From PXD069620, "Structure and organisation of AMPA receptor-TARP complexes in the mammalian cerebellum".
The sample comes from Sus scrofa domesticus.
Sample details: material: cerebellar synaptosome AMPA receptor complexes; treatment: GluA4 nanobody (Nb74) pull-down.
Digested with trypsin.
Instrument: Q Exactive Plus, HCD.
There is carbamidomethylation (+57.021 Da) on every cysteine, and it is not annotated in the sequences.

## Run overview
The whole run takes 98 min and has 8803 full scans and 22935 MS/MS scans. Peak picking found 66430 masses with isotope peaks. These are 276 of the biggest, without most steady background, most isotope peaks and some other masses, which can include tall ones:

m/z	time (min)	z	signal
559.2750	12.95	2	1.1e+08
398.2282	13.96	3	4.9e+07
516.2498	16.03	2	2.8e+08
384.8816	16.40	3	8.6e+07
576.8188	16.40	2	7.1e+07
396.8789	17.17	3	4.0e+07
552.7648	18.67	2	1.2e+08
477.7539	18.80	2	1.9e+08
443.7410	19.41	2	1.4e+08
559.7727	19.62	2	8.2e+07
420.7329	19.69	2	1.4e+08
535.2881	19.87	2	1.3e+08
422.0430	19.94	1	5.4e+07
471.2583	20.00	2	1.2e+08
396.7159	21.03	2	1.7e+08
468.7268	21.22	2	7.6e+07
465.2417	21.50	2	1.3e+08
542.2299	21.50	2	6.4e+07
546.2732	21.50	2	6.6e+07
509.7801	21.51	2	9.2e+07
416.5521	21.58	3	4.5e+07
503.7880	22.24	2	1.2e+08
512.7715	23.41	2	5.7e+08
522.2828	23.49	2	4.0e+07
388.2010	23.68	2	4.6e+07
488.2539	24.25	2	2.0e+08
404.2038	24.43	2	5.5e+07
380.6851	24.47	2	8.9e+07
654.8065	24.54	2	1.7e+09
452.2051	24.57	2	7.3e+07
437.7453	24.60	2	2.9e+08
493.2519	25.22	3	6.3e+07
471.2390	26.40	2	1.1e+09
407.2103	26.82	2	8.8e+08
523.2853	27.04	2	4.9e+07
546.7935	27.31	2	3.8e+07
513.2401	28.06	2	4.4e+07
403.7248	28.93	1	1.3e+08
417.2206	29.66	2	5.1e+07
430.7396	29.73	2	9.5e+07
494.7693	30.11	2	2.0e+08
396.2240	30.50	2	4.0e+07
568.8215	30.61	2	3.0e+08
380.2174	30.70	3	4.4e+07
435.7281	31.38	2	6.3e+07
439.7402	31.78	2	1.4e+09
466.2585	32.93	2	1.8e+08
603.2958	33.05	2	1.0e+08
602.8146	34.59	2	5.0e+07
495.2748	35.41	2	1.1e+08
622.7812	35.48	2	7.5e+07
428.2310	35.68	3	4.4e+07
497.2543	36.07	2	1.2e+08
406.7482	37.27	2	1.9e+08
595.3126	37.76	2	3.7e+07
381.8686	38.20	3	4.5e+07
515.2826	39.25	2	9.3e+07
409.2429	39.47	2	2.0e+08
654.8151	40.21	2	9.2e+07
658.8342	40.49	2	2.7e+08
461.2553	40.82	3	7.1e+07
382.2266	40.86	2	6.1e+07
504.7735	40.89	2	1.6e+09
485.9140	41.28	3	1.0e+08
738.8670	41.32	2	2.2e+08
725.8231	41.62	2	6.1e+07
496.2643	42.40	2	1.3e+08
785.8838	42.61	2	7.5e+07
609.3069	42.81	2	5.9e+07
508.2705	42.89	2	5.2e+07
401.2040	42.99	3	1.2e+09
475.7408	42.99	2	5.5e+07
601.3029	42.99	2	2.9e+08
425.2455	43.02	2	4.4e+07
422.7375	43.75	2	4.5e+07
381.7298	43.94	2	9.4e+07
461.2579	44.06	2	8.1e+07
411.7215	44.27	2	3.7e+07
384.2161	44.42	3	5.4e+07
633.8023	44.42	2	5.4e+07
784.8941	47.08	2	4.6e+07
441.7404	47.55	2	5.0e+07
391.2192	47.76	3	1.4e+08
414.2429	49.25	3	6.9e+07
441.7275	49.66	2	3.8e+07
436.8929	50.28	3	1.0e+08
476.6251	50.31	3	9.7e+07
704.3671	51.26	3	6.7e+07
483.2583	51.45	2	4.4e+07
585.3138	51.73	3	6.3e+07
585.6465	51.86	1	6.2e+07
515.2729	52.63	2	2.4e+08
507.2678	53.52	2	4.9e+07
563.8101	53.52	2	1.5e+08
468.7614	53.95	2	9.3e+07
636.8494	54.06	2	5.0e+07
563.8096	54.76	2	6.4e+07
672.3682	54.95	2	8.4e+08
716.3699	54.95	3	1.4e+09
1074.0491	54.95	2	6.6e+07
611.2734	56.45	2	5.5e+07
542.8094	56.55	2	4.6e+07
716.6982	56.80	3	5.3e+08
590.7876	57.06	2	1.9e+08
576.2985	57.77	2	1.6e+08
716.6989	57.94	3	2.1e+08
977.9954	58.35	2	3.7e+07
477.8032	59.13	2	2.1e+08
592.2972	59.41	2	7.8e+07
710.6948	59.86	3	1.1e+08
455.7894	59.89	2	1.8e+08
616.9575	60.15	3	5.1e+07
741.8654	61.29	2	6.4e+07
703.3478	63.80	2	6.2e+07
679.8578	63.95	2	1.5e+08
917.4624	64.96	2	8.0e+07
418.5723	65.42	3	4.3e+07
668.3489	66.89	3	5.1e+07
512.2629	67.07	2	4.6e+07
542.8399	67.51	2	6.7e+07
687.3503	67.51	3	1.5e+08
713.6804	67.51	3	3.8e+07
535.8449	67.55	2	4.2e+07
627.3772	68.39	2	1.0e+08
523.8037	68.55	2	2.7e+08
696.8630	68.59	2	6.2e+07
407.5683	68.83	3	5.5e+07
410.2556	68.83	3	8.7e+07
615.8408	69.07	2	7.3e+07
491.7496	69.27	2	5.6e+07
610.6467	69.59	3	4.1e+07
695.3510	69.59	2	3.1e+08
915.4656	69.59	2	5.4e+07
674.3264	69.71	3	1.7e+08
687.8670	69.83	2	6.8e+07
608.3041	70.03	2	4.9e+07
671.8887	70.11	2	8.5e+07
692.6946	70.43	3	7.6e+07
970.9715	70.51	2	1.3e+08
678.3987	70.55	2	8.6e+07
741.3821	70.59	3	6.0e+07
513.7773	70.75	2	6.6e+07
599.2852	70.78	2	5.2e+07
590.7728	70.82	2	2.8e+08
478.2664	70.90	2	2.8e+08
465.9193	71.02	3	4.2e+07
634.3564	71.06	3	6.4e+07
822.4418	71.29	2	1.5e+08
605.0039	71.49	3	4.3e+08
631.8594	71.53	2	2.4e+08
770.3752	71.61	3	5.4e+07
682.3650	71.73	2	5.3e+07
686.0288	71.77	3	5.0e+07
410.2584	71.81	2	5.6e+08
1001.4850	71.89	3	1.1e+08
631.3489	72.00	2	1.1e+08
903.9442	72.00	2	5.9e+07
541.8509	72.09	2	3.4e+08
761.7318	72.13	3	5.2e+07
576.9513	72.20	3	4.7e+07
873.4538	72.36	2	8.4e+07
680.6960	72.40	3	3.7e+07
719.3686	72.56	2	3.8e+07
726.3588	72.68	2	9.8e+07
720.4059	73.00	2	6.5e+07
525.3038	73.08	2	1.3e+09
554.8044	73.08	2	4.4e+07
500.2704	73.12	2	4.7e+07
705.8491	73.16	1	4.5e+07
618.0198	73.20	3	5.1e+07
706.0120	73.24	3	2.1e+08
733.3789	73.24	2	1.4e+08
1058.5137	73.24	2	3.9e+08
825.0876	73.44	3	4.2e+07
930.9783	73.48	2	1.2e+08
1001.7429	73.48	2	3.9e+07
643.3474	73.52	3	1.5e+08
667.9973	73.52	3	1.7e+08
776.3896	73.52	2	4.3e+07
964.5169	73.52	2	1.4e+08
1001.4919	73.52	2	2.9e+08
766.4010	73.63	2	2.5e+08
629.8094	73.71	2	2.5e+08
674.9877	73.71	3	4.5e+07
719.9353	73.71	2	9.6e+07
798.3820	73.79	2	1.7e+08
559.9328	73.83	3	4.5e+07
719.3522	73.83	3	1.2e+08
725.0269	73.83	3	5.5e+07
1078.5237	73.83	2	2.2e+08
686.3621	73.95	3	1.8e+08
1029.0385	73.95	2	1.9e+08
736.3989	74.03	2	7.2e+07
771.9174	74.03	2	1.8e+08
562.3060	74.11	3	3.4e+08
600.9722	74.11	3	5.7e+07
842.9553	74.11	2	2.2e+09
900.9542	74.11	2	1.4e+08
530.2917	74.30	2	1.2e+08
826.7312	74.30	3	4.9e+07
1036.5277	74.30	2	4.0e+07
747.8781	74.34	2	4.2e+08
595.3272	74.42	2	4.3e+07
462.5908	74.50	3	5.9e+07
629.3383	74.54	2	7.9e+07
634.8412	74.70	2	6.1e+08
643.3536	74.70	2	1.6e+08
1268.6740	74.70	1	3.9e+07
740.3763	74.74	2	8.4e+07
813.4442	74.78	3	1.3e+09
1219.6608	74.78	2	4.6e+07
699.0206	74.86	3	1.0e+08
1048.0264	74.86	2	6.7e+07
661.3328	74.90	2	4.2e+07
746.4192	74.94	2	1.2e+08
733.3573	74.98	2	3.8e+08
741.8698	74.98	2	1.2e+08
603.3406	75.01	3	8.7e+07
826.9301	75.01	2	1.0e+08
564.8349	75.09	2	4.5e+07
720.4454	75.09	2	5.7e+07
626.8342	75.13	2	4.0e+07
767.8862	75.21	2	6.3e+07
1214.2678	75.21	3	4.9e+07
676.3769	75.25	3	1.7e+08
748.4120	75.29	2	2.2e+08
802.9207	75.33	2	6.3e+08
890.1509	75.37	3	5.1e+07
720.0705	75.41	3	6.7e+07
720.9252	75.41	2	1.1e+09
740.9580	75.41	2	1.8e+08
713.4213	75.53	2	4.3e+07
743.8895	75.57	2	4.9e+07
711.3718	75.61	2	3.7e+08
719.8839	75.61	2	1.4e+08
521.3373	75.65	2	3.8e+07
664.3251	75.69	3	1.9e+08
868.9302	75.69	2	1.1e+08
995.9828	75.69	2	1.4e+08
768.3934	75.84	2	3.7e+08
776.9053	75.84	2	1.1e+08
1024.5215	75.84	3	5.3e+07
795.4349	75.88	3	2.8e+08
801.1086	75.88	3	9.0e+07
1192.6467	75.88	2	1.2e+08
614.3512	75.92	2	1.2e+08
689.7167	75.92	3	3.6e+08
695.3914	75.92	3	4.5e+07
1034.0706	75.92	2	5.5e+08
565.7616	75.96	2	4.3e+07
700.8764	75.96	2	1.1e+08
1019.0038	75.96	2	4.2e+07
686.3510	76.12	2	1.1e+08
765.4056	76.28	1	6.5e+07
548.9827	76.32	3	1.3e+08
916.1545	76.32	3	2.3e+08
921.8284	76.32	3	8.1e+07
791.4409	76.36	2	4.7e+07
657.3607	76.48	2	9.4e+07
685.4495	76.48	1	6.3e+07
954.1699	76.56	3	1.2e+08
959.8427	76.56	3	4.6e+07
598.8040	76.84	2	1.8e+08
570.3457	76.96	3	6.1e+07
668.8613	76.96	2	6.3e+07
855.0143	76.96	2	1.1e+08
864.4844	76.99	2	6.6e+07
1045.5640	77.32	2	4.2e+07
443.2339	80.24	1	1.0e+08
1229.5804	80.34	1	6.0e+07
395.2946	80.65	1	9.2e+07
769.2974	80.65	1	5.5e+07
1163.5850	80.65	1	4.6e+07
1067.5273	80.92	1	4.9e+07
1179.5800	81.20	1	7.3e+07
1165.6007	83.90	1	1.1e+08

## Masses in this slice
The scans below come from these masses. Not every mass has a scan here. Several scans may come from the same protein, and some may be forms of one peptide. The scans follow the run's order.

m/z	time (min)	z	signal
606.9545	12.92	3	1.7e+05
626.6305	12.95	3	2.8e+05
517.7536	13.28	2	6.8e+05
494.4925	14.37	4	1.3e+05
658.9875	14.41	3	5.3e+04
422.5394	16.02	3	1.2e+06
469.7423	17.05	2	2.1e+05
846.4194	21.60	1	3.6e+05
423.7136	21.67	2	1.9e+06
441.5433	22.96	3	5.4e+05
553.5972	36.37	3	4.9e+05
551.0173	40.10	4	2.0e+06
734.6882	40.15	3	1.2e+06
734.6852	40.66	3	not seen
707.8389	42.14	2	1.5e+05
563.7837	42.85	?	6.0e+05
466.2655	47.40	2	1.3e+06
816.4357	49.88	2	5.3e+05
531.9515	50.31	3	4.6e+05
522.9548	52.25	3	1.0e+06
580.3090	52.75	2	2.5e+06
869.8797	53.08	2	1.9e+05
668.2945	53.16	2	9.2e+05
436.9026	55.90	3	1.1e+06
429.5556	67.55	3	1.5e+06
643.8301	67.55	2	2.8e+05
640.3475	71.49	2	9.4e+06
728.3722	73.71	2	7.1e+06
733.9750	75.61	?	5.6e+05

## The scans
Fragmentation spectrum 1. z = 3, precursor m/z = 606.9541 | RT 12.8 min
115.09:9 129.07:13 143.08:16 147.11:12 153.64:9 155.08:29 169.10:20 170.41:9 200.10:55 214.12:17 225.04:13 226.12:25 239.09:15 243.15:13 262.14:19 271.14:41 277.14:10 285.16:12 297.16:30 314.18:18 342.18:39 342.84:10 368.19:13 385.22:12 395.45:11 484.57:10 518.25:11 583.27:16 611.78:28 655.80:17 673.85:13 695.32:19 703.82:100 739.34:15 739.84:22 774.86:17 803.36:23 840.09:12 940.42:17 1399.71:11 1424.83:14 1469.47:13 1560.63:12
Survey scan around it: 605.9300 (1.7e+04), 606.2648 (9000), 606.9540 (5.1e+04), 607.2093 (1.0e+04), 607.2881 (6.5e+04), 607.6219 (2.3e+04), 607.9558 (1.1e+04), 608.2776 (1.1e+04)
ID: GAAAAAPSGPGAHGGGGGGAQDK, very high
Ion assignments: int AA-CO at 115.09 | b2 at 129.07 | int AA at 143.08 | y1 at 147.11 | int GP at 155.08 | int AP at 169.10 | b3 at 200.10 | int AAA at 214.12 | int PGA at 226.12 | a4 at 243.15 | y2 at 262.14 | b4 at 271.14 | int AAAA at 285.16 | a5 at 314.18 | b5 at 342.18 | y5 at 518.25 | y14++ at 583.27 | y15++ at 611.78 | y17-NH3++ at 695.32 | y17++ at 703.82 | y18++ at 739.34 | y18++ iso1 at 739.84 | y19++ at 774.86 | y10 at 803.36 | y11 at 940.42

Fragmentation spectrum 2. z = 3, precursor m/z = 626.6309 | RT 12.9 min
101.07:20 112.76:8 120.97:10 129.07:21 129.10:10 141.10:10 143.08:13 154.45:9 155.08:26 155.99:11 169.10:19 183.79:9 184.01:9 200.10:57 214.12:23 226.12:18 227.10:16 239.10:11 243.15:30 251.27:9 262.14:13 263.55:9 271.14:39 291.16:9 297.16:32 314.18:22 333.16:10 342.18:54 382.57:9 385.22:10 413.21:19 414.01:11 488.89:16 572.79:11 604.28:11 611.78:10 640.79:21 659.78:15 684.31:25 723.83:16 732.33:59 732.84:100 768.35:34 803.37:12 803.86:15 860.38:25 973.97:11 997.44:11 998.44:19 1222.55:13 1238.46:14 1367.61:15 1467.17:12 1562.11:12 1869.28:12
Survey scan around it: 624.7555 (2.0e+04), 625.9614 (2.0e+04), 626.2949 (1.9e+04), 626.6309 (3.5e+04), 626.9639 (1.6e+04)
ID: GAAAAAPSGPGAHGGGGGGGAQDK as its M+2 isotope, high
Ion assignments: a2 at 101.07 | b2 at 129.07 | y1-H2O at 129.10 | b3 at 200.10 | int AAA at 214.12 | int PGA at 226.12 | a4 at 243.15 | y2 at 262.14 | b4 at 271.14 | a5 at 314.18 | b5 at 342.18 | a6 at 385.22 | b6 at 413.21 | y15++ at 611.78 | y18-NH3++ at 723.83 | y18++ at 732.33 | y18++ iso1 at 732.84 | y10 at 803.37 | y11 at 860.38 | y12 at 997.44 | y12 iso1 at 998.44 | y15 at 1222.55

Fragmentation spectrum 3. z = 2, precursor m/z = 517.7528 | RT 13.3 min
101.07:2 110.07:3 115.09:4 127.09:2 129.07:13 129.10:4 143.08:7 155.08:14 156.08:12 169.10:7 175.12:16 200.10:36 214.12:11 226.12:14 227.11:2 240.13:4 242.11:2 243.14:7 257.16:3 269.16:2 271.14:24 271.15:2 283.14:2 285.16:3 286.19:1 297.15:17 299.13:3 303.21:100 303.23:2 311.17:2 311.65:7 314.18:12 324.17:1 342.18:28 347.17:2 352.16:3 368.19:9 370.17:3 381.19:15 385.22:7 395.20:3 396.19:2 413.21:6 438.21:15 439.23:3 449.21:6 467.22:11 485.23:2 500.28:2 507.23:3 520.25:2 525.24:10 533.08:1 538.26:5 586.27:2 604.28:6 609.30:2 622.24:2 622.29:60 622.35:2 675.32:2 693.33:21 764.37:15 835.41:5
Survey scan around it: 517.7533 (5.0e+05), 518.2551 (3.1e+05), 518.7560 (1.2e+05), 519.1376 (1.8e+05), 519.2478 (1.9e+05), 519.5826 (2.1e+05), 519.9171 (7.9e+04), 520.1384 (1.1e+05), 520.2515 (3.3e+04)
Relative to scan 1, the neutral mass is about 784.35 Da lighter. Recurring here: scan 1's b2, b3, b4 and b5. Moved by the same mass, divided by the ion's charge: scan 1's y11 to 156.08 (y1 here), y17++ to 311.65 (y7++ here), y18++ to 347.17 (y8++ here).
ID: GAAAAAPSGPGAH, very high
Ion assignments: a2 at 101.07 | imm. H at 110.07 | int AA-CO at 115.09 | int GP-CO at 127.09 | b2 at 129.07 | int AA at 143.08 | int GP at 155.08 | y1 at 156.08 | int AP at 169.10 | b3 at 200.10 | int AAA at 214.12 | int PGA at 226.12 | y2 at 227.11 | int AAP at 240.13 | int PSG at 242.11 | a4 at 243.14 | b4 at 271.14 | int GPGA at 283.14 | int AAAA at 285.16 | int SGPG at 299.13 | int AAAP at 311.17 | y7++ at 311.65 | a5 at 314.18 | b5-H2O at 324.17 | b5 at 342.18 | y8++ at 347.17 | y4 at 381.19 | a6 at 385.22 | b6-H2O at 395.20 | int PSGPG at 396.19 | b6 at 413.21 | y5 at 438.21 | int PSGPGA at 467.22 | y6-H2O at 507.23 | y6 at 525.24 | y7-H2O at 604.28 | y7 at 622.29 | y8-H2O at 675.32 | y8 at 693.33 | y9 at 764.37 | y10 at 835.41

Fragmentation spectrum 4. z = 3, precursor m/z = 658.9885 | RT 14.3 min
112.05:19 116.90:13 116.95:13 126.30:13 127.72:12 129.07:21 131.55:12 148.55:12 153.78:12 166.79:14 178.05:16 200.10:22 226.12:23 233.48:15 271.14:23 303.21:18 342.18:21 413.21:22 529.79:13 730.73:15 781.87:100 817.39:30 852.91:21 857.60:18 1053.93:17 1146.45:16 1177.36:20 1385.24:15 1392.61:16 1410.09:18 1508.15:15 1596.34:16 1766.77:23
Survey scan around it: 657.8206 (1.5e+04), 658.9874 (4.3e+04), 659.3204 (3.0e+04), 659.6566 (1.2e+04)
Against scan 1, the neutral mass is about 156.10 Da heavier. The peaks in common include that scan's b2, b3, b4 and b5. Moved by the same mass, divided by the ion's charge: that scan's y1 to 303.21 (y2 here), y17++ to 781.87 (y18++ here), y18++ to 817.39 (y19++ here), y19++ to 852.91 (y20++ here).
ID: GAAAAAPSGPGAHGGGGGGAQDKR, high
Ion assignments: b2 at 129.07 | b3 at 200.10 | int PGA at 226.12 | b4 at 271.14 | y2 at 303.21 | b5 at 342.18 | b6 at 413.21 | y18++ at 781.87 | y19++ at 817.39 | y20++ at 852.91

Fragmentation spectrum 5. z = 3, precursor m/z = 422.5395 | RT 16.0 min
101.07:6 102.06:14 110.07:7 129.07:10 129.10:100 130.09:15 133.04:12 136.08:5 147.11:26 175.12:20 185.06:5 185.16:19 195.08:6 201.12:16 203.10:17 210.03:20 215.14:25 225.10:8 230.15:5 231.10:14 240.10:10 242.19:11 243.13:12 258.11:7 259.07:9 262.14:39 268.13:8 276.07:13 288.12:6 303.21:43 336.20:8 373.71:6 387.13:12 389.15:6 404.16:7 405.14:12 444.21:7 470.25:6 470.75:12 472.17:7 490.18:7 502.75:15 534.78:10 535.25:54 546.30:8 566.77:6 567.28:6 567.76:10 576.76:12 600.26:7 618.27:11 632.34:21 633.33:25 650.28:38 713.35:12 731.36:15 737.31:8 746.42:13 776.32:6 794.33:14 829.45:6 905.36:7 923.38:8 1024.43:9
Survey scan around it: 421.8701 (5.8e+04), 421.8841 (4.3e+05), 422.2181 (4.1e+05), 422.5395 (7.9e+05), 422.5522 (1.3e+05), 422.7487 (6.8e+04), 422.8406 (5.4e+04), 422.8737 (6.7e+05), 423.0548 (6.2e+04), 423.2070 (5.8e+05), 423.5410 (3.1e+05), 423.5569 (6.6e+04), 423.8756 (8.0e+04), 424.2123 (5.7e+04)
ID: LKTEGSDLCDK, very high
Ion assignments: imm. E at 102.06 | y1-H2O at 129.10 | y1-NH3 at 130.09 | imm. C(cam) at 133.04 | y1 at 147.11 | b2 at 242.19 | y2 at 262.14 | y4++ at 268.13 | int TEG at 288.12 | int DLC at 389.15 | y3-H2O at 404.16 | y3-NH3 at 405.14 | y4 at 535.25 | y10-H2O++ at 567.76 | y10++ at 576.76 | y5 at 650.28 | b7-H2O at 713.35 | b7 at 731.36 | y6 at 737.31 | y7-H2O at 776.32 | y7 at 794.33 | y8-H2O at 905.36 | y8 at 923.38 | y9 at 1024.43

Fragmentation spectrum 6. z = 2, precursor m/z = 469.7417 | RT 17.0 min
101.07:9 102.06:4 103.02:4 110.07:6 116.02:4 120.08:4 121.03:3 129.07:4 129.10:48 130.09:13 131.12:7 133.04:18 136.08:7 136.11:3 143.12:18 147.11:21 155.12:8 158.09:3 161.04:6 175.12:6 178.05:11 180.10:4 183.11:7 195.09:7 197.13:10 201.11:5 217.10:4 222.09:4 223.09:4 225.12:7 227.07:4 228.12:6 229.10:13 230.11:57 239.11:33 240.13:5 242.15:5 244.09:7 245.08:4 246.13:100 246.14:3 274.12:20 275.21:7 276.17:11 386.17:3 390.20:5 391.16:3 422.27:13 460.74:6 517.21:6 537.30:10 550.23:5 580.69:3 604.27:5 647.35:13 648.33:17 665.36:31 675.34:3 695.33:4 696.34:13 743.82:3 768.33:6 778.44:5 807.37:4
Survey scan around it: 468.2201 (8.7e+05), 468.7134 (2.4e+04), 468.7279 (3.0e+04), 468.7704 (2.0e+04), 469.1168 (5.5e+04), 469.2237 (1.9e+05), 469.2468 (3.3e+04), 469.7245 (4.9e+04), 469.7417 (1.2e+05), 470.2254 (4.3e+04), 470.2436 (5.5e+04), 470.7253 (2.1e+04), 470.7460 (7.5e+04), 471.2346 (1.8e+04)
ID: CIQDFKK, very high
Ion assignments: imm. Q at 101.07 | imm. F at 120.08 | y1-H2O at 129.10 | y1-NH3 at 130.09 | a1 at 133.04 | y1 at 147.11 | int IQ at 242.15 | int QD at 244.09 | a2 at 246.13 | b2 at 274.12 | y2 at 275.21 | int FK at 276.17 | int QDF at 391.16 | y3 at 422.27 | precursor-H2O++ at 460.74 | b4 at 517.21 | y4 at 537.30 | y5-H2O at 647.35 | y5-NH3 at 648.33 | y5 at 665.36 | y6 at 778.44

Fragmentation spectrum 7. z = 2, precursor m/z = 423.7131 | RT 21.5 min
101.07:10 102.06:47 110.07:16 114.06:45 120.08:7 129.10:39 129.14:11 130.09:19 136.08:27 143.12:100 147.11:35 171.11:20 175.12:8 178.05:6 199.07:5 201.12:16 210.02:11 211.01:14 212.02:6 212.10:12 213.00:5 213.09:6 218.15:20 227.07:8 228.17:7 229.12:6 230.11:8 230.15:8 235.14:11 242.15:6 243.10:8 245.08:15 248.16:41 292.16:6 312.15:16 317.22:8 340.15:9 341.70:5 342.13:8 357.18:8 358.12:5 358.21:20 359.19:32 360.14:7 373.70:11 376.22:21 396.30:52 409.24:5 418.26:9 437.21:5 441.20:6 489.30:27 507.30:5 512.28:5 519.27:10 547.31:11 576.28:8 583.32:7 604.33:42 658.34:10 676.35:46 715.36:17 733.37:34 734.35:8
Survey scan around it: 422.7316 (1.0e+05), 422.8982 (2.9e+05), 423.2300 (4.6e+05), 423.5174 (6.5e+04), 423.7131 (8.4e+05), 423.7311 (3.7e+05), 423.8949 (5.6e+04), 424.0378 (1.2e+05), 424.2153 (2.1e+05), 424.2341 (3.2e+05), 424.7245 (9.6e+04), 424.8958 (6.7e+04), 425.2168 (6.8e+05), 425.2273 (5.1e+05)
ID: [Acetyl]-AEDIQTK, very high
Ion assignments: imm. Q at 101.07 | imm. E at 102.06 | b1 at 114.06 | y1-H2O at 129.10 | y1-NH3 at 130.09 | y1 at 147.11 | y2-H2O at 230.15 | b2 at 243.10 | y2 at 248.16 | int DIQ at 357.18 | b3 at 358.12 | y3-H2O at 358.21 | y3-NH3 at 359.19 | y3 at 376.22 | y4 at 489.30 | y5 at 604.33 | y6-H2O at 715.36 | y6 at 733.37

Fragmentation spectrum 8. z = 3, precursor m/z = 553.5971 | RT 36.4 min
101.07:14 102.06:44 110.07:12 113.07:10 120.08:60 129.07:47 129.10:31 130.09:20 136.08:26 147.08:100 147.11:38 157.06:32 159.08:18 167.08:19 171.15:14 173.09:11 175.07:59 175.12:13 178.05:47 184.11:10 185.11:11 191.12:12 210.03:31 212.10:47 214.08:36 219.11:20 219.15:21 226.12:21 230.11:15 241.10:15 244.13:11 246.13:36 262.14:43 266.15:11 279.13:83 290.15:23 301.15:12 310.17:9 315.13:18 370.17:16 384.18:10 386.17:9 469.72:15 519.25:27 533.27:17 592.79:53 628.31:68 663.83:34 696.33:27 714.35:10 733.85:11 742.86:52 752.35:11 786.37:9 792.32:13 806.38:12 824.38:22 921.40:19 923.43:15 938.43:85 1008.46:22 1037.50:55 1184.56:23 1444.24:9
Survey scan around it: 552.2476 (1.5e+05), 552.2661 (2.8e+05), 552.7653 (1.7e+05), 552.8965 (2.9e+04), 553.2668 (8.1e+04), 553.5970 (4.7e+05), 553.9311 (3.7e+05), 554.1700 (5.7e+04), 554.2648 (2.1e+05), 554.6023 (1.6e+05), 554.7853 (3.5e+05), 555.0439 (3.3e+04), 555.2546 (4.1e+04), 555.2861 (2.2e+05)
ID: SSGTAAFVNQYRDDK, very high
Ion assignments: imm. Q at 101.07 | imm. F at 120.08 | y1-H2O at 129.10 | y1-NH3 at 130.09 | imm. Y at 136.08 | a2 at 147.08 | y1 at 147.11 | b2-H2O at 157.06 | int GT at 159.08 | int TA at 173.09 | b2 at 175.07 | int AF-CO at 191.12 | int GTA-H2O at 212.10 | b3-H2O at 214.08 | int AF at 219.11 | int GTA at 230.11 | y2-H2O at 244.13 | y2 at 262.14 | int AAF at 290.15 | int GTAA at 301.15 | b4-H2O at 315.13 | b5-H2O at 386.17 | y7++ at 469.72 | y8++ at 519.25 | y4 at 533.27 | y9++ at 592.79 | y10++ at 628.31 | y11++ at 663.83 | y5 at 696.33 | y12++ at 714.35 | y13-H2O++ at 733.85 | y13++ at 742.86 | y14++ at 786.37 | y6-H2O at 806.38 | y6 at 824.38 | y7-NH3 at 921.40 | y7 at 938.43 | y8 at 1037.50 | y9 at 1184.56

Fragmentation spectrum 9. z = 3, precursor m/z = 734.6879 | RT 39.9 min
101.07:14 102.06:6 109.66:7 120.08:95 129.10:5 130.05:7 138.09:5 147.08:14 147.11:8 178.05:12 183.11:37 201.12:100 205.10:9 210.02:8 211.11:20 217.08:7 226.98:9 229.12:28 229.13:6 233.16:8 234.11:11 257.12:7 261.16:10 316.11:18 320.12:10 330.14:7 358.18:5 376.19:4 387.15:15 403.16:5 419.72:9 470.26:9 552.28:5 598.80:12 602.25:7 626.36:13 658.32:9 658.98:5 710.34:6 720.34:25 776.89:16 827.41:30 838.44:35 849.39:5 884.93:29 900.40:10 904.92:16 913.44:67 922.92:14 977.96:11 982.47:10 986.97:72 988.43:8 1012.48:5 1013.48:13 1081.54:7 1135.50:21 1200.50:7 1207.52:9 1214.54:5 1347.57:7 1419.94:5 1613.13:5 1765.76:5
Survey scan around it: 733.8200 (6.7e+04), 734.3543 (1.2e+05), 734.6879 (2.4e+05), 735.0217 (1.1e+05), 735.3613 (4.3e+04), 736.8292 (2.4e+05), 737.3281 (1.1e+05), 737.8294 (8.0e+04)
ID: EVFGDTLNESRDPDRPPEK as its M+1 isotope, very high
Ion assignments: a1 at 102.06 | imm. F at 120.08 | y1-H2O at 129.10 | y1 at 147.11 | a2 at 201.12 | int FG at 205.10 | b2-H2O at 211.11 | int DT at 217.08 | b2 at 229.12 | int FGD at 320.12 | b3-H2O at 358.18 | y7++ at 419.72 | y4 at 470.26 | y10++ at 598.80 | y5 at 626.36 | y17+++ at 658.32 | y12++ at 720.34 | y13++ at 776.89 | y14++ at 827.41 | y7 at 838.44 | y15++ at 884.93 | y16-NH3++ at 904.92 | y16++ at 913.44 | y17-H2O++ at 977.96 | y17++ at 986.97 | b9-NH3 at 988.43

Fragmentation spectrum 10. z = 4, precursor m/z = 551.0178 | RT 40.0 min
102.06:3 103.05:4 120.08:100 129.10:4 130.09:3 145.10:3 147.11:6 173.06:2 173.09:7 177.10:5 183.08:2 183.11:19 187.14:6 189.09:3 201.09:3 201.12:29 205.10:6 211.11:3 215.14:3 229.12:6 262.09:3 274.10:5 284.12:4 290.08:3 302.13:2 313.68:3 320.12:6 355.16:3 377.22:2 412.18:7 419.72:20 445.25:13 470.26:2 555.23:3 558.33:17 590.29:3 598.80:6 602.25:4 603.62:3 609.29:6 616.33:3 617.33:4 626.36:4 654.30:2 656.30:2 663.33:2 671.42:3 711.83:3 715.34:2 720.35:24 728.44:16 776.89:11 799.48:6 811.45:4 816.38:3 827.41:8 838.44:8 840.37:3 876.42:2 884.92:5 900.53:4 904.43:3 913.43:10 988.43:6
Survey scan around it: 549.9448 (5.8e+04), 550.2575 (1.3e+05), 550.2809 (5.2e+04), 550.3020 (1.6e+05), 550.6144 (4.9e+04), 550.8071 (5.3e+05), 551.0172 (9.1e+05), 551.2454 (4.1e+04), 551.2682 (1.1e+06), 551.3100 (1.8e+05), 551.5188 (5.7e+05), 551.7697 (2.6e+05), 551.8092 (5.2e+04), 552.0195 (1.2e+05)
ID: EVFGDTLNESRDPDRPPEK, very high
Ion assignments: a1 at 102.06 | imm. F at 120.08 | y1-H2O at 129.10 | y1-NH3 at 130.09 | y1 at 147.11 | int GD at 173.06 | int FG-CO at 177.10 | int TL-CO at 187.14 | a2 at 201.12 | int FG at 205.10 | b2-H2O at 211.11 | int TL at 215.14 | b2 at 229.12 | int GDT at 274.10 | y5++ at 313.68 | int FGD at 320.12 | y7++ at 419.72 | y4 at 470.26 | y15+++ at 590.29 | y10++ at 598.80 | y16+++ at 609.29 | y5 at 626.36 | y11++ at 663.33 | y12-NH3++ at 711.83 | y12++ at 720.35 | y13++ at 776.89 | y14++ at 827.41 | y7 at 838.44 | b8 at 876.42 | y15++ at 884.92 | y16-H2O++ at 904.43 | y16++ at 913.43 | b9-NH3 at 988.43

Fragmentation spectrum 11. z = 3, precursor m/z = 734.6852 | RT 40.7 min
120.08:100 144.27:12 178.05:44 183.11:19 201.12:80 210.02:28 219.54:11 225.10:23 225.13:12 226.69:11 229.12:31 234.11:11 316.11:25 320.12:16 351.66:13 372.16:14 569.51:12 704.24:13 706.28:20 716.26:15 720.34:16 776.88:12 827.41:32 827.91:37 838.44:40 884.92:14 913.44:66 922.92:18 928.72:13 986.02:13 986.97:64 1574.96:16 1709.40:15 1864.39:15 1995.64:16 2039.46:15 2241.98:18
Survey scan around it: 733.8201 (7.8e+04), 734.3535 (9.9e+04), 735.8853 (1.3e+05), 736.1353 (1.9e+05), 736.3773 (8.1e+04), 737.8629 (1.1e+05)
ID: EVFGDTLNESRDPDRPPEK as its M+1 isotope, high
Ion assignments: imm. F at 120.08 | a2 at 201.12 | b2 at 229.12 | int FGD at 320.12 | y12++ at 720.34 | y13++ at 776.88 | y14++ at 827.41 | y14++ iso1 at 827.91 | y7 at 838.44 | y15++ at 884.92 | y16++ at 913.44 | y17++ at 986.97

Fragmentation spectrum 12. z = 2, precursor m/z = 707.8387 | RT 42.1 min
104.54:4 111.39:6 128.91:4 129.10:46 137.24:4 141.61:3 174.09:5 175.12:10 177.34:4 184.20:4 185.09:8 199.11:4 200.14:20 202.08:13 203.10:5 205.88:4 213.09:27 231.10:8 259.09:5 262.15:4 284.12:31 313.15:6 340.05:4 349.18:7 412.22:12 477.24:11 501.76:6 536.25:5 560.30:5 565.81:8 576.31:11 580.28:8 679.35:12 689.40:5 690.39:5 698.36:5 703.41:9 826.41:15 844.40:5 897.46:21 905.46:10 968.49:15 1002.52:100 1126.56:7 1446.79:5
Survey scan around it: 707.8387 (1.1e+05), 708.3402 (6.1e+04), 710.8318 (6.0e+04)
ID: NSSGTAAFVNQYR, very high
Ion assignments: a2 at 174.09 | y1 at 175.12 | b2 at 202.08 | y4 at 580.28 | y5 at 679.35 | y6 at 826.41 | y7 at 897.46 | y8 at 968.49 | y10 at 1126.56

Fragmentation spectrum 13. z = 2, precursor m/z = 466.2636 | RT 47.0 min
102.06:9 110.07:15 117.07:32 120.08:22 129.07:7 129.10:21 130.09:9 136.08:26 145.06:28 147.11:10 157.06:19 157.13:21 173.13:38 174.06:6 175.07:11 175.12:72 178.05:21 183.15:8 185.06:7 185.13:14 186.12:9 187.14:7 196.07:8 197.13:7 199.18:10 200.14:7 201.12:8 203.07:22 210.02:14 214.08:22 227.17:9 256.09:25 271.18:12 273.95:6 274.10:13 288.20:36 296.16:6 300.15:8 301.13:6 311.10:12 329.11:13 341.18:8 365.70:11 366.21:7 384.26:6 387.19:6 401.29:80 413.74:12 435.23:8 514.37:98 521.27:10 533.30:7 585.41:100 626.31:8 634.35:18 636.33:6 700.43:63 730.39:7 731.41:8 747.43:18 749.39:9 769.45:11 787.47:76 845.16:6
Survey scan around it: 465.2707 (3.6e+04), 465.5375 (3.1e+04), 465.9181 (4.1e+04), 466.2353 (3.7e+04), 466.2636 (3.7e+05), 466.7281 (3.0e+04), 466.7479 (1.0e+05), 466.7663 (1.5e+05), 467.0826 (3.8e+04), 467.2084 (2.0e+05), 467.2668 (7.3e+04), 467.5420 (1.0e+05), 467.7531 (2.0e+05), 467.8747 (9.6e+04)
ID: GSSDALLLR, very high
Ion assignments: a2 at 117.07 | b2 at 145.06 | int SS-H2O at 157.06 | int AL-CO at 157.13 | int SS at 175.07 | y1 at 175.12 | int SD-H2O at 185.06 | int AL at 185.13 | int LL-CO at 199.18 | int SD at 203.07 | b3-H2O at 214.08 | int LL at 227.17 | int SDA-H2O at 256.09 | y2-NH3 at 271.18 | int SDA at 274.10 | y2 at 288.20 | int DAL at 300.15 | b4-H2O at 329.11 | y3-NH3 at 384.26 | int SDAL at 387.19 | y3 at 401.29 | y4 at 514.37 | y5 at 585.41 | b7-H2O at 626.31 | y6 at 700.43 | y7-H2O at 769.45 | y7 at 787.47

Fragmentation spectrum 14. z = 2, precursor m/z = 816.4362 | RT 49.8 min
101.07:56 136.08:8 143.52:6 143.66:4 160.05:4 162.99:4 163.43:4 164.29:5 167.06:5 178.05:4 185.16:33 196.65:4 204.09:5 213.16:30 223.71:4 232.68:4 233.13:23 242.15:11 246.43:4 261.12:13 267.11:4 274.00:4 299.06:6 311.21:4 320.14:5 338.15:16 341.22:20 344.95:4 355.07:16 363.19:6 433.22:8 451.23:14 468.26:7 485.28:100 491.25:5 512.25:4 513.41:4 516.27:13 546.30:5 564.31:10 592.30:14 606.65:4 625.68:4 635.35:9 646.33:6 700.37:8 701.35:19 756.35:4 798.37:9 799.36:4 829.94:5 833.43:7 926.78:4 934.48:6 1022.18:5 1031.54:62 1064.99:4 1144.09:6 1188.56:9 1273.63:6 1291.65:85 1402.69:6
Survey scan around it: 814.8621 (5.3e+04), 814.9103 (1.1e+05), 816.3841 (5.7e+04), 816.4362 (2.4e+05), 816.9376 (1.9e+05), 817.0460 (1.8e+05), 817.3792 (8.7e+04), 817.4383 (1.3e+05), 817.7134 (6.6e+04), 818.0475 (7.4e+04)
ID: VLQPYPTQITQSEK, very high
Ion assignments: imm. Q at 101.07 | imm. Y at 136.08 | a2 at 185.16 | b2 at 213.16 | int PY-CO at 233.13 | int LQ at 242.15 | int PY at 261.12 | b3 at 341.22 | y3 at 363.19 | y4 at 491.25 | y9++ at 516.27 | y5 at 592.30 | y11++ at 646.33 | int PYPTQI at 700.37 | y12-H2O++ at 701.35 | y7 at 833.43 | y8 at 934.48 | y9 at 1031.54 | y11-H2O at 1273.63 | y11 at 1291.65 | y12-NH3 at 1402.69

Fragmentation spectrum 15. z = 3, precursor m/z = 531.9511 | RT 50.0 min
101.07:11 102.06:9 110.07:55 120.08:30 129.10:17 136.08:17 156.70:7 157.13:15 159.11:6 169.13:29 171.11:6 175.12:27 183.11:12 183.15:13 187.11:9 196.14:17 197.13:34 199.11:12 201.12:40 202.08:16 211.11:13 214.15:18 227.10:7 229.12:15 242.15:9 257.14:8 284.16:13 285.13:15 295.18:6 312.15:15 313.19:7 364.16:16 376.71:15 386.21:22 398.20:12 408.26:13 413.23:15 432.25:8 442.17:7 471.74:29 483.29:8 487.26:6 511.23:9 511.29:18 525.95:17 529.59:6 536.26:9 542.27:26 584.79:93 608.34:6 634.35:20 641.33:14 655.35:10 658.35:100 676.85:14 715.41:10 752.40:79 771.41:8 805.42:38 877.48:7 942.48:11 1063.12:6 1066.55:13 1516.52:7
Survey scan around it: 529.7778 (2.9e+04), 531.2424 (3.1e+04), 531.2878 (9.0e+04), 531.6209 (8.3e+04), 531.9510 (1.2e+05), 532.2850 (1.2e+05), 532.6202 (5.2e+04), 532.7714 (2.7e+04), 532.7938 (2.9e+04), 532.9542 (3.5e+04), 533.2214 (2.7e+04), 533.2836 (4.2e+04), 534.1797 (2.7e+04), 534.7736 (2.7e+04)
ID: QLALPEHFPEKER, very high
Ion assignments: a1 at 101.07 | imm. E at 102.06 | imm. H at 110.07 | imm. F at 120.08 | y1 at 175.12 | int PE-CO at 199.11 | a2 at 214.15 | int PE at 227.10 | b2 at 242.15 | int HF-CO at 257.14 | int HF at 285.13 | b3-H2O at 295.18 | b3 at 313.19 | int PEH at 364.16 | b7-H2O++ at 386.21 | b4-H2O at 408.26 | y3 at 432.25 | y7++ at 471.74 | int PEHF at 511.23 | precursor-H2O+++ at 525.95 | y8++ at 536.26 | y9++ at 584.79 | b6-H2O at 634.35 | y10++ at 641.33 | y5 at 658.35 | y11++ at 676.85 | b7-H2O at 771.41 | y6 at 805.42 | y7 at 942.48

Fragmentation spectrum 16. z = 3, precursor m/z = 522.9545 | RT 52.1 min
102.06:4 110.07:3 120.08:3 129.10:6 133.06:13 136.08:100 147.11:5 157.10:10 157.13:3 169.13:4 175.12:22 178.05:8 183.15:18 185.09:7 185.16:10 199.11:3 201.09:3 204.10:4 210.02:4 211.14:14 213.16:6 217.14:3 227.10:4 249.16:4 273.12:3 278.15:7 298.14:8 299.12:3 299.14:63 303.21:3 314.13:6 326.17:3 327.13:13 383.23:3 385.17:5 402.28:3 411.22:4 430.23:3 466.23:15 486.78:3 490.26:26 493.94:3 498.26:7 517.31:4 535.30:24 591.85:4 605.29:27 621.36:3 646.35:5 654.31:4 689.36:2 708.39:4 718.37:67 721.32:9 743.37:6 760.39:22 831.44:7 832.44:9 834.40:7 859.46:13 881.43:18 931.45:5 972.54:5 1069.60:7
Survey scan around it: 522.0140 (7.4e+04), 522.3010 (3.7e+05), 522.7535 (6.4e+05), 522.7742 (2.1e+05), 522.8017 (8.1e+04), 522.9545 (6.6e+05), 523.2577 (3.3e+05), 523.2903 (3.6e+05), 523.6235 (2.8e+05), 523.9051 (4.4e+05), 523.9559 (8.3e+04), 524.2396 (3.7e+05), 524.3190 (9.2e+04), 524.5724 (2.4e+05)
ID: SPEALPLVNEDVKR, very high
Ion assignments: imm. E at 102.06 | a2 at 157.10 | y1 at 175.12 | b2 at 185.09 | int PEA at 298.14 | y2 at 303.21 | b3 at 314.13 | b4 at 385.17 | y3 at 402.28 | int PEAL at 411.22 | y7++ at 430.23 | y8++ at 486.78 | y13+++ at 493.94 | b5 at 498.26 | y4 at 517.31 | y9++ at 535.30 | y10++ at 591.85 | int PEALPL at 621.36 | y5 at 646.35 | b7 at 708.39 | y6-NH3 at 743.37 | y6 at 760.39 | y7 at 859.46 | y8 at 972.54 | y9 at 1069.60

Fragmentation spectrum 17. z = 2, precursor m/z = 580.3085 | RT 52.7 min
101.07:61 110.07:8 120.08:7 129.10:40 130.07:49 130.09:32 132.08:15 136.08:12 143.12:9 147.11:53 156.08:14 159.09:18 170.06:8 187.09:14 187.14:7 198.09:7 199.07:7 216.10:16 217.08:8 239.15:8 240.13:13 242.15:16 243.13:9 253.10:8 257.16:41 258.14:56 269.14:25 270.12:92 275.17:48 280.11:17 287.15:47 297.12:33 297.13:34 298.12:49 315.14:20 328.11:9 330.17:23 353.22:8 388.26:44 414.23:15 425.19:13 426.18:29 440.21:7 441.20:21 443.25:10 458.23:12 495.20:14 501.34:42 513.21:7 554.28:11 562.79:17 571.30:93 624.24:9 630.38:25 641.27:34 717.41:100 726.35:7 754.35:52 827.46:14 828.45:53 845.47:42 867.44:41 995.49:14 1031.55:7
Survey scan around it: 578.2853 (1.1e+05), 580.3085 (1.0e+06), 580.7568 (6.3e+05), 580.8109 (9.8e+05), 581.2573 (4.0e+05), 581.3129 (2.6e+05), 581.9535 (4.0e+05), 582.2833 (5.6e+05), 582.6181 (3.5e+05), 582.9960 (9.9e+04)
ID: QWQSELLQK, very high
Ion assignments: a1 at 101.07 | y1-H2O at 129.10 | y1-NH3 at 130.09 | y1 at 147.11 | imm. W at 159.09 | int QS-H2O at 198.09 | int SE-H2O at 199.07 | int QS at 216.10 | int SE at 217.08 | int LQ at 242.15 | int EL at 243.13 | y2-H2O at 257.16 | y2-NH3 at 258.14 | y2 at 275.17 | a2 at 287.15 | b2-H2O at 297.13 | b2-NH3 at 298.12 | b2 at 315.14 | int SEL at 330.17 | y3 at 388.26 | y7-H2O++ at 414.23 | b3-H2O at 425.19 | b3-NH3 at 426.18 | int SELL at 443.25 | int QSEL at 458.23 | y4 at 501.34 | b4-NH3 at 513.21 | precursor-H2O++ at 571.30 | y5 at 630.38 | b5-H2O at 641.27 | y6 at 717.41 | b6-H2O at 754.35 | y7-H2O at 827.46 | y7-NH3 at 828.45 | y7 at 845.47 | b7-H2O at 867.44 | b8-H2O at 995.49 | y8 at 1031.55

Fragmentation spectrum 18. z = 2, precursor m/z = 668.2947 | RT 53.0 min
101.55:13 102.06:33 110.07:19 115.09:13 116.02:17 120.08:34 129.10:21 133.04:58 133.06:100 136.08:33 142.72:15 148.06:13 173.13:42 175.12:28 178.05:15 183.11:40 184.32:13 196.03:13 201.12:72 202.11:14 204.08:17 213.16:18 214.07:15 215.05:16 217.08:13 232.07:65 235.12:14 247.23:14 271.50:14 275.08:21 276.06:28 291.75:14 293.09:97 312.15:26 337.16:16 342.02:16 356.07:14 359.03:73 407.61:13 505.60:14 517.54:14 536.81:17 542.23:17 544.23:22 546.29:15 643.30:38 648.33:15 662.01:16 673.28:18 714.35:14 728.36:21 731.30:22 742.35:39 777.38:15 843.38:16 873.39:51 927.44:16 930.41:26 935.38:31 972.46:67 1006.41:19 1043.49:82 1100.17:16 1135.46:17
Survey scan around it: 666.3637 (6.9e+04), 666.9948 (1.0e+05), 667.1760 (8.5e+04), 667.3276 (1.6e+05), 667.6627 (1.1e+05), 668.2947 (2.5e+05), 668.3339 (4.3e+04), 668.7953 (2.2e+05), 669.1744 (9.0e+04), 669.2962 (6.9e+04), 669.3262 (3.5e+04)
ID: LSEAGFHMVACN, very high
Ion assignments: imm. E at 102.06 | imm. H at 110.07 | imm. F at 120.08 | imm. C(cam) at 133.04 | y1 at 133.06 | a2 at 173.13 | b2-H2O at 183.11 | b2 at 201.12 | int AC-CO at 204.08 | int SE at 217.08 | int AC at 232.07 | y2-H2O at 275.08 | y2-NH3 at 276.06 | y2 at 293.09 | b3-H2O at 312.15 | y6 at 731.30 | b7 at 742.35 | b8 at 873.39 | y8 at 935.38 | b9 at 972.46 | y9 at 1006.41 | b10 at 1043.49 | y10 at 1135.46

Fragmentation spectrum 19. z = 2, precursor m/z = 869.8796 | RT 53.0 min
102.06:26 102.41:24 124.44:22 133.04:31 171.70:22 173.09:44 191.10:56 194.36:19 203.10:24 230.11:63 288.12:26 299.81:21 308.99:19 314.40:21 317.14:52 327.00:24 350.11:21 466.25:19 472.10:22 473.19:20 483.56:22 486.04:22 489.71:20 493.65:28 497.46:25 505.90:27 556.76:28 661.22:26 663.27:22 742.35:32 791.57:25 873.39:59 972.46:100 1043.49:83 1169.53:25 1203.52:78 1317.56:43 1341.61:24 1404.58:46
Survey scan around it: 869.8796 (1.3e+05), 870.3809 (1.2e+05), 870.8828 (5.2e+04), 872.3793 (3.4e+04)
Against scan 18, the neutral mass is about 403.17 Da heavier. The peaks in common include scan 18's b7, b8, b9 and b10.
ID: LSEAGFHMVACNSSGTA, very high
Ion assignments: imm. E at 102.06 | imm. C(cam) at 133.04 | y2-H2O at 173.09 | y2 at 191.10 | y3-H2O at 230.11 | int SEA at 288.12 | y4-H2O at 317.14 | int GFHM at 473.19 | b7 at 742.35 | b8 at 873.39 | b9 at 972.46 | b10 at 1043.49 | b11 at 1203.52 | b12 at 1317.56 | b13 at 1404.58

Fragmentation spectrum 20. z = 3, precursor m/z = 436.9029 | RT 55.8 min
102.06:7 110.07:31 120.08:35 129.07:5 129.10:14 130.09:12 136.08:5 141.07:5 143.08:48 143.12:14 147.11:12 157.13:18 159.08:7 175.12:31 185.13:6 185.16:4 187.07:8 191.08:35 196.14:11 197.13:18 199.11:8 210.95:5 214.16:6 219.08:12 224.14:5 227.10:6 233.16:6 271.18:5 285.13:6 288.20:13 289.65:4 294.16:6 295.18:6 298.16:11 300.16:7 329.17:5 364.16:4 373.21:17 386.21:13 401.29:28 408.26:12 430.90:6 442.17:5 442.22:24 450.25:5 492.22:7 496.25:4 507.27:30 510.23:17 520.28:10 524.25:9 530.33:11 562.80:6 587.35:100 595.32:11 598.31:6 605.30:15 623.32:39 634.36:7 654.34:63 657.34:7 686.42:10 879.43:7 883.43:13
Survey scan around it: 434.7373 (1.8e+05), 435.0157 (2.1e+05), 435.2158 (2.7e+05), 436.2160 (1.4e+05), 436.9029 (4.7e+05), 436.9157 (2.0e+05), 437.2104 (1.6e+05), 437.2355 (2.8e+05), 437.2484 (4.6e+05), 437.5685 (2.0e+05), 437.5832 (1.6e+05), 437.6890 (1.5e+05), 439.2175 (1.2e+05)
Relative to scan 15, the neutral mass is about 285.14 Da lighter. Shifted by that mass, divided by the ion's charge: scan 15's y3 to 147.11 (y1 here), y5 to 373.21 (y3 here), y6 to 520.28 (y4 here), y7 to 657.34 (y5 here), y7++ to 329.17 (y5++ here).
ID: QLALPEHFPEK, very high
Ion assignments: imm. E at 102.06 | imm. H at 110.07 | imm. F at 120.08 | y1-H2O at 129.10 | y1-NH3 at 130.09 | y1 at 147.11 | a2 at 214.16 | b2-H2O at 224.14 | b3-H2O at 295.18 | y5++ at 329.17 | int PEH at 364.16 | y3 at 373.21 | b7-H2O++ at 386.21 | b4-H2O at 408.26 | precursor-H2O+++ at 430.90 | y7++ at 442.22 | y4 at 520.28 | b6-H2O at 634.36 | y5 at 657.34 | y7 at 883.43

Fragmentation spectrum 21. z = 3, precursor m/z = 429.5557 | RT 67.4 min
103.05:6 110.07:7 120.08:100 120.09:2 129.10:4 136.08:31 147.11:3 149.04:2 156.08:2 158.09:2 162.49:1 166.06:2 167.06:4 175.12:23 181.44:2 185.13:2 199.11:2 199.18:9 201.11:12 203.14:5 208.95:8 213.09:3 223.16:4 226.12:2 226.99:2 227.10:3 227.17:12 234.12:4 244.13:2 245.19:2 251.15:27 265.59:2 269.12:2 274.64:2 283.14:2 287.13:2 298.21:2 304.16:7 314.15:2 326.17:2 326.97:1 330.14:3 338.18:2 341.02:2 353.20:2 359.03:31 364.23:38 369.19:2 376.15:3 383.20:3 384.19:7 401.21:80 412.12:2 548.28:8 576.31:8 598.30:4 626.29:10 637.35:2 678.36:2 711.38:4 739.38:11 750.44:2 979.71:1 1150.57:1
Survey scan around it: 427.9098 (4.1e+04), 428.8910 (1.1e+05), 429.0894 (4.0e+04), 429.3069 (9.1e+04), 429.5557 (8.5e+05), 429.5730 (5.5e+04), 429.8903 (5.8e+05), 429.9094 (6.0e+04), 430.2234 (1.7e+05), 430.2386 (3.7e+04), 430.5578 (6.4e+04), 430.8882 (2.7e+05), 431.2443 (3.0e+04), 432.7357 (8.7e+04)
ID: IHIPDYFPER, very high
Ion assignments: imm. H at 110.07 | imm. F at 120.08 | imm. Y at 136.08 | y1-NH3 at 158.09 | y1 at 175.12 | int PE-CO at 199.11 | y3++ at 201.11 | int PD at 213.09 | a2 at 223.16 | int PE at 227.10 | b2 at 251.15 | y4++ at 274.64 | y2-NH3 at 287.13 | y2 at 304.16 | int IPD at 326.17 | b3 at 364.23 | int PDY at 376.15 | y3-H2O at 383.20 | y3-NH3 at 384.19 | y3 at 401.21 | y4 at 548.28 | b5 at 576.31 | a6 at 711.38 | b6 at 739.38

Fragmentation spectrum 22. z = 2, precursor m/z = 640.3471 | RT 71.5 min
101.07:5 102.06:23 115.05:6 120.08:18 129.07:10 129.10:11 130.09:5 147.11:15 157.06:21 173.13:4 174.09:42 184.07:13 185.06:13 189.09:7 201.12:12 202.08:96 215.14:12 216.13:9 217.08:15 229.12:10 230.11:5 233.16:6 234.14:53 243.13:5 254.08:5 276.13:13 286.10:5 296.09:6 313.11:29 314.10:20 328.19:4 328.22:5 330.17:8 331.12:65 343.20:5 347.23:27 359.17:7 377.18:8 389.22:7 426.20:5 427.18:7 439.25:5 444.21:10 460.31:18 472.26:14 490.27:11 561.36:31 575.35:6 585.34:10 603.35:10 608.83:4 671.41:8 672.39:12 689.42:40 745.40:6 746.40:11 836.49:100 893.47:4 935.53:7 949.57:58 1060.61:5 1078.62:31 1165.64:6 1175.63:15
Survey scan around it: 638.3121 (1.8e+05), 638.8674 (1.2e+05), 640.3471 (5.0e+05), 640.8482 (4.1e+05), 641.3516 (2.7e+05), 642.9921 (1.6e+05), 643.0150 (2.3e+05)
ID: NSELFQTLISK, very high
Ion assignments: imm. Q at 101.07 | imm. E at 102.06 | imm. F at 120.08 | y1-H2O at 129.10 | y1-NH3 at 130.09 | y1 at 147.11 | int IS-CO at 173.13 | a2 at 174.09 | b2-H2O at 184.07 | b2-NH3 at 185.06 | int SE-CO at 189.09 | int IS at 201.12 | b2 at 202.08 | int TL at 215.14 | y2-H2O at 216.13 | int SE at 217.08 | int QT at 230.11 | y2 at 234.14 | int EL at 243.13 | int FQ at 276.13 | b3-H2O at 313.11 | b3-NH3 at 314.10 | int TLI at 328.22 | int SEL at 330.17 | b3 at 331.12 | int QTL at 343.20 | y3 at 347.23 | int FQT-H2O at 359.17 | int FQT at 377.18 | int LFQ at 389.22 | b4-H2O at 426.20 | b4-NH3 at 427.18 | b4 at 444.21 | y4 at 460.31 | int LFQT at 490.27 | y5 at 561.36 | y6-H2O at 671.41 | y6-NH3 at 672.39 | y6 at 689.42 | y7 at 836.49 | y8 at 949.57 | y9-H2O at 1060.61 | y9 at 1078.62 | y10 at 1165.64

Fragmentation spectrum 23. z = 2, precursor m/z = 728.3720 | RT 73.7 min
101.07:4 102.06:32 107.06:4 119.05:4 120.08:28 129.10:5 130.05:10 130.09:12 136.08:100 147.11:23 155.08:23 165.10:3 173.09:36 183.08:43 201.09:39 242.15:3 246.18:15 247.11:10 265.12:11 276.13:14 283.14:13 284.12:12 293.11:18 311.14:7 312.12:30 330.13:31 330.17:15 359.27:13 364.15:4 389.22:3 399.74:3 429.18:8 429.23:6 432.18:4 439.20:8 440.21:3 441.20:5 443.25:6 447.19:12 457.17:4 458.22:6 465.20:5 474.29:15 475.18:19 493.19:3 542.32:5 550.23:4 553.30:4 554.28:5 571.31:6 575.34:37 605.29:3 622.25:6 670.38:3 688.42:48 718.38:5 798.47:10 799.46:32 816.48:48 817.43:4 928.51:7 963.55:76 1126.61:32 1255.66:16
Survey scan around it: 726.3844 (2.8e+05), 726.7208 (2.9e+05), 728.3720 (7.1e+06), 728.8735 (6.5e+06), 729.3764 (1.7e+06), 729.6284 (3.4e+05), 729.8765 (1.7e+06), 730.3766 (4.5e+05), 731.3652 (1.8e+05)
ID: EAEYFQLTDLVK, very high
Ion assignments: imm. Q at 101.07 | a1 at 102.06 | imm. F at 120.08 | y1-H2O at 129.10 | y1-NH3 at 130.09 | imm. Y at 136.08 | y1 at 147.11 | a2 at 173.09 | b2-H2O at 183.08 | b2 at 201.09 | int QL at 242.15 | y2 at 246.18 | int EY-CO at 265.12 | int FQ at 276.13 | int YF-CO at 283.14 | int EY at 293.11 | int YF at 311.14 | b3-H2O at 312.12 | b3 at 330.13 | int LTD at 330.17 | y3 at 359.27 | int AEY at 364.15 | int FQL at 389.22 | y7-H2O++ at 399.74 | int TDLV at 429.23 | int YFQ at 439.20 | int LTDL at 443.25 | int QLTD at 458.22 | a4 at 465.20 | y4 at 474.29 | b4-H2O at 475.18 | b4 at 493.19 | y5 at 575.34 | b5-H2O at 622.25 | y6 at 688.42 | y7-H2O at 798.47 | y7-NH3 at 799.46 | y7 at 816.48 | y8 at 963.55 | y9 at 1126.61 | y10 at 1255.66

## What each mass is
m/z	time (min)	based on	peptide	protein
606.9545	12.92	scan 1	GAAAAAPSGPGAHGGGGGGAQDK	a variant or close relative of BTB domain-containing protein (A0A8D1VZF1)
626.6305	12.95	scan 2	GAAAAAPSGPGAHGGGGGGGAQDK as its M+2 isotope	BTB domain-containing protein (A0A8D1VZF1)
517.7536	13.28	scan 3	GAAAAAPSGPGAH	BTB domain-containing protein (A0A8D1VZF1)
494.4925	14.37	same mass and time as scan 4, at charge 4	GAAAAAPSGPGAHGGGGGGAQDKR	a variant or close relative of BTB domain-containing protein (A0A8D1VZF1)
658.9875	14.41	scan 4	GAAAAAPSGPGAHGGGGGGAQDKR	a variant or close relative of BTB domain-containing protein (A0A8D1VZF1)
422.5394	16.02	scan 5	LKTEGSDLCDK	RPN1
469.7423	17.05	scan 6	CIQDFKK	BTB domain-containing protein (A0A8D1VZF1)
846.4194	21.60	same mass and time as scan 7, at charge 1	[Acetyl]-AEDIQTK	COX6B
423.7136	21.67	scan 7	[Acetyl]-AEDIQTK	COX6B
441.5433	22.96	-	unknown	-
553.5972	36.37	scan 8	SSGTAAFVNQYRDDK	BTB domain-containing protein (A0A8D1VZF1)
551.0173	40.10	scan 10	EVFGDTLNESRDPDRPPEK	BTB domain-containing protein (A0A8D1VZF1)
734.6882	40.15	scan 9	EVFGDTLNESRDPDRPPEK as its M+1 isotope	BTB domain-containing protein (A0A8D1VZF1)
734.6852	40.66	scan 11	EVFGDTLNESRDPDRPPEK as its M+1 isotope	BTB domain-containing protein (A0A8D1VZF1)
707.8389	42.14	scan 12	NSSGTAAFVNQYR	BTB domain-containing protein (A0A8D1VZF1)
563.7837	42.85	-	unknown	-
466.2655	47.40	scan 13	GSSDALLLR	BTB domain-containing protein (A0A8D1VZF1)
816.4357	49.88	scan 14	VLQPYPTQITQSEK	RPN1
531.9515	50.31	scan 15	QLALPEHFPEKER	BTB domain-containing protein (A0A8D1VZF1)
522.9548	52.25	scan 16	SPEALPLVNEDVKR	RPN1
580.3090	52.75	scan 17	QWQSELLQK	BTB domain-containing protein (A0A8D1VZF1)
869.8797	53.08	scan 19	LSEAGFHMVACNSSGTA	BTB domain-containing protein (A0A8D1VZF1)
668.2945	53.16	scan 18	LSEAGFHMVACN	BTB domain-containing protein (A0A8D1VZF1)
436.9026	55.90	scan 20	QLALPEHFPEK	BTB domain-containing protein (A0A8D1VZF1)
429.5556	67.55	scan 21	IHIPDYFPER	BTB domain-containing protein (A0A8D1VZF1)
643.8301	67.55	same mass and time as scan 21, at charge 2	IHIPDYFPER	BTB domain-containing protein (A0A8D1VZF1)
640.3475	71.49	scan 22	NSELFQTLISK	BTB domain-containing protein (A0A8D1VZF1)
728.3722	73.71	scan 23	EAEYFQLTDLVK	BTB domain-containing protein (A0A8D1VZF1)
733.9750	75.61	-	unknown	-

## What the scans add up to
- Scans 1, 2, 3, 4, 6, 8, 9, 10, 11, 12, 13, 15, 17, 18, 19, 20, 21, 22 and 23: 17 peptides of BTB domain-containing protein (A0A8D1VZF1) or of its close relatives.
- Scans 5, 14 and 16: 3 peptides of Dolichyl-diphosphooligosaccharide--protein glycosyltransferase subunit 1 (RPN1, Q9GMB0). These scans cover residues 26-39, 139-152 and 538-548 of its 608 residues.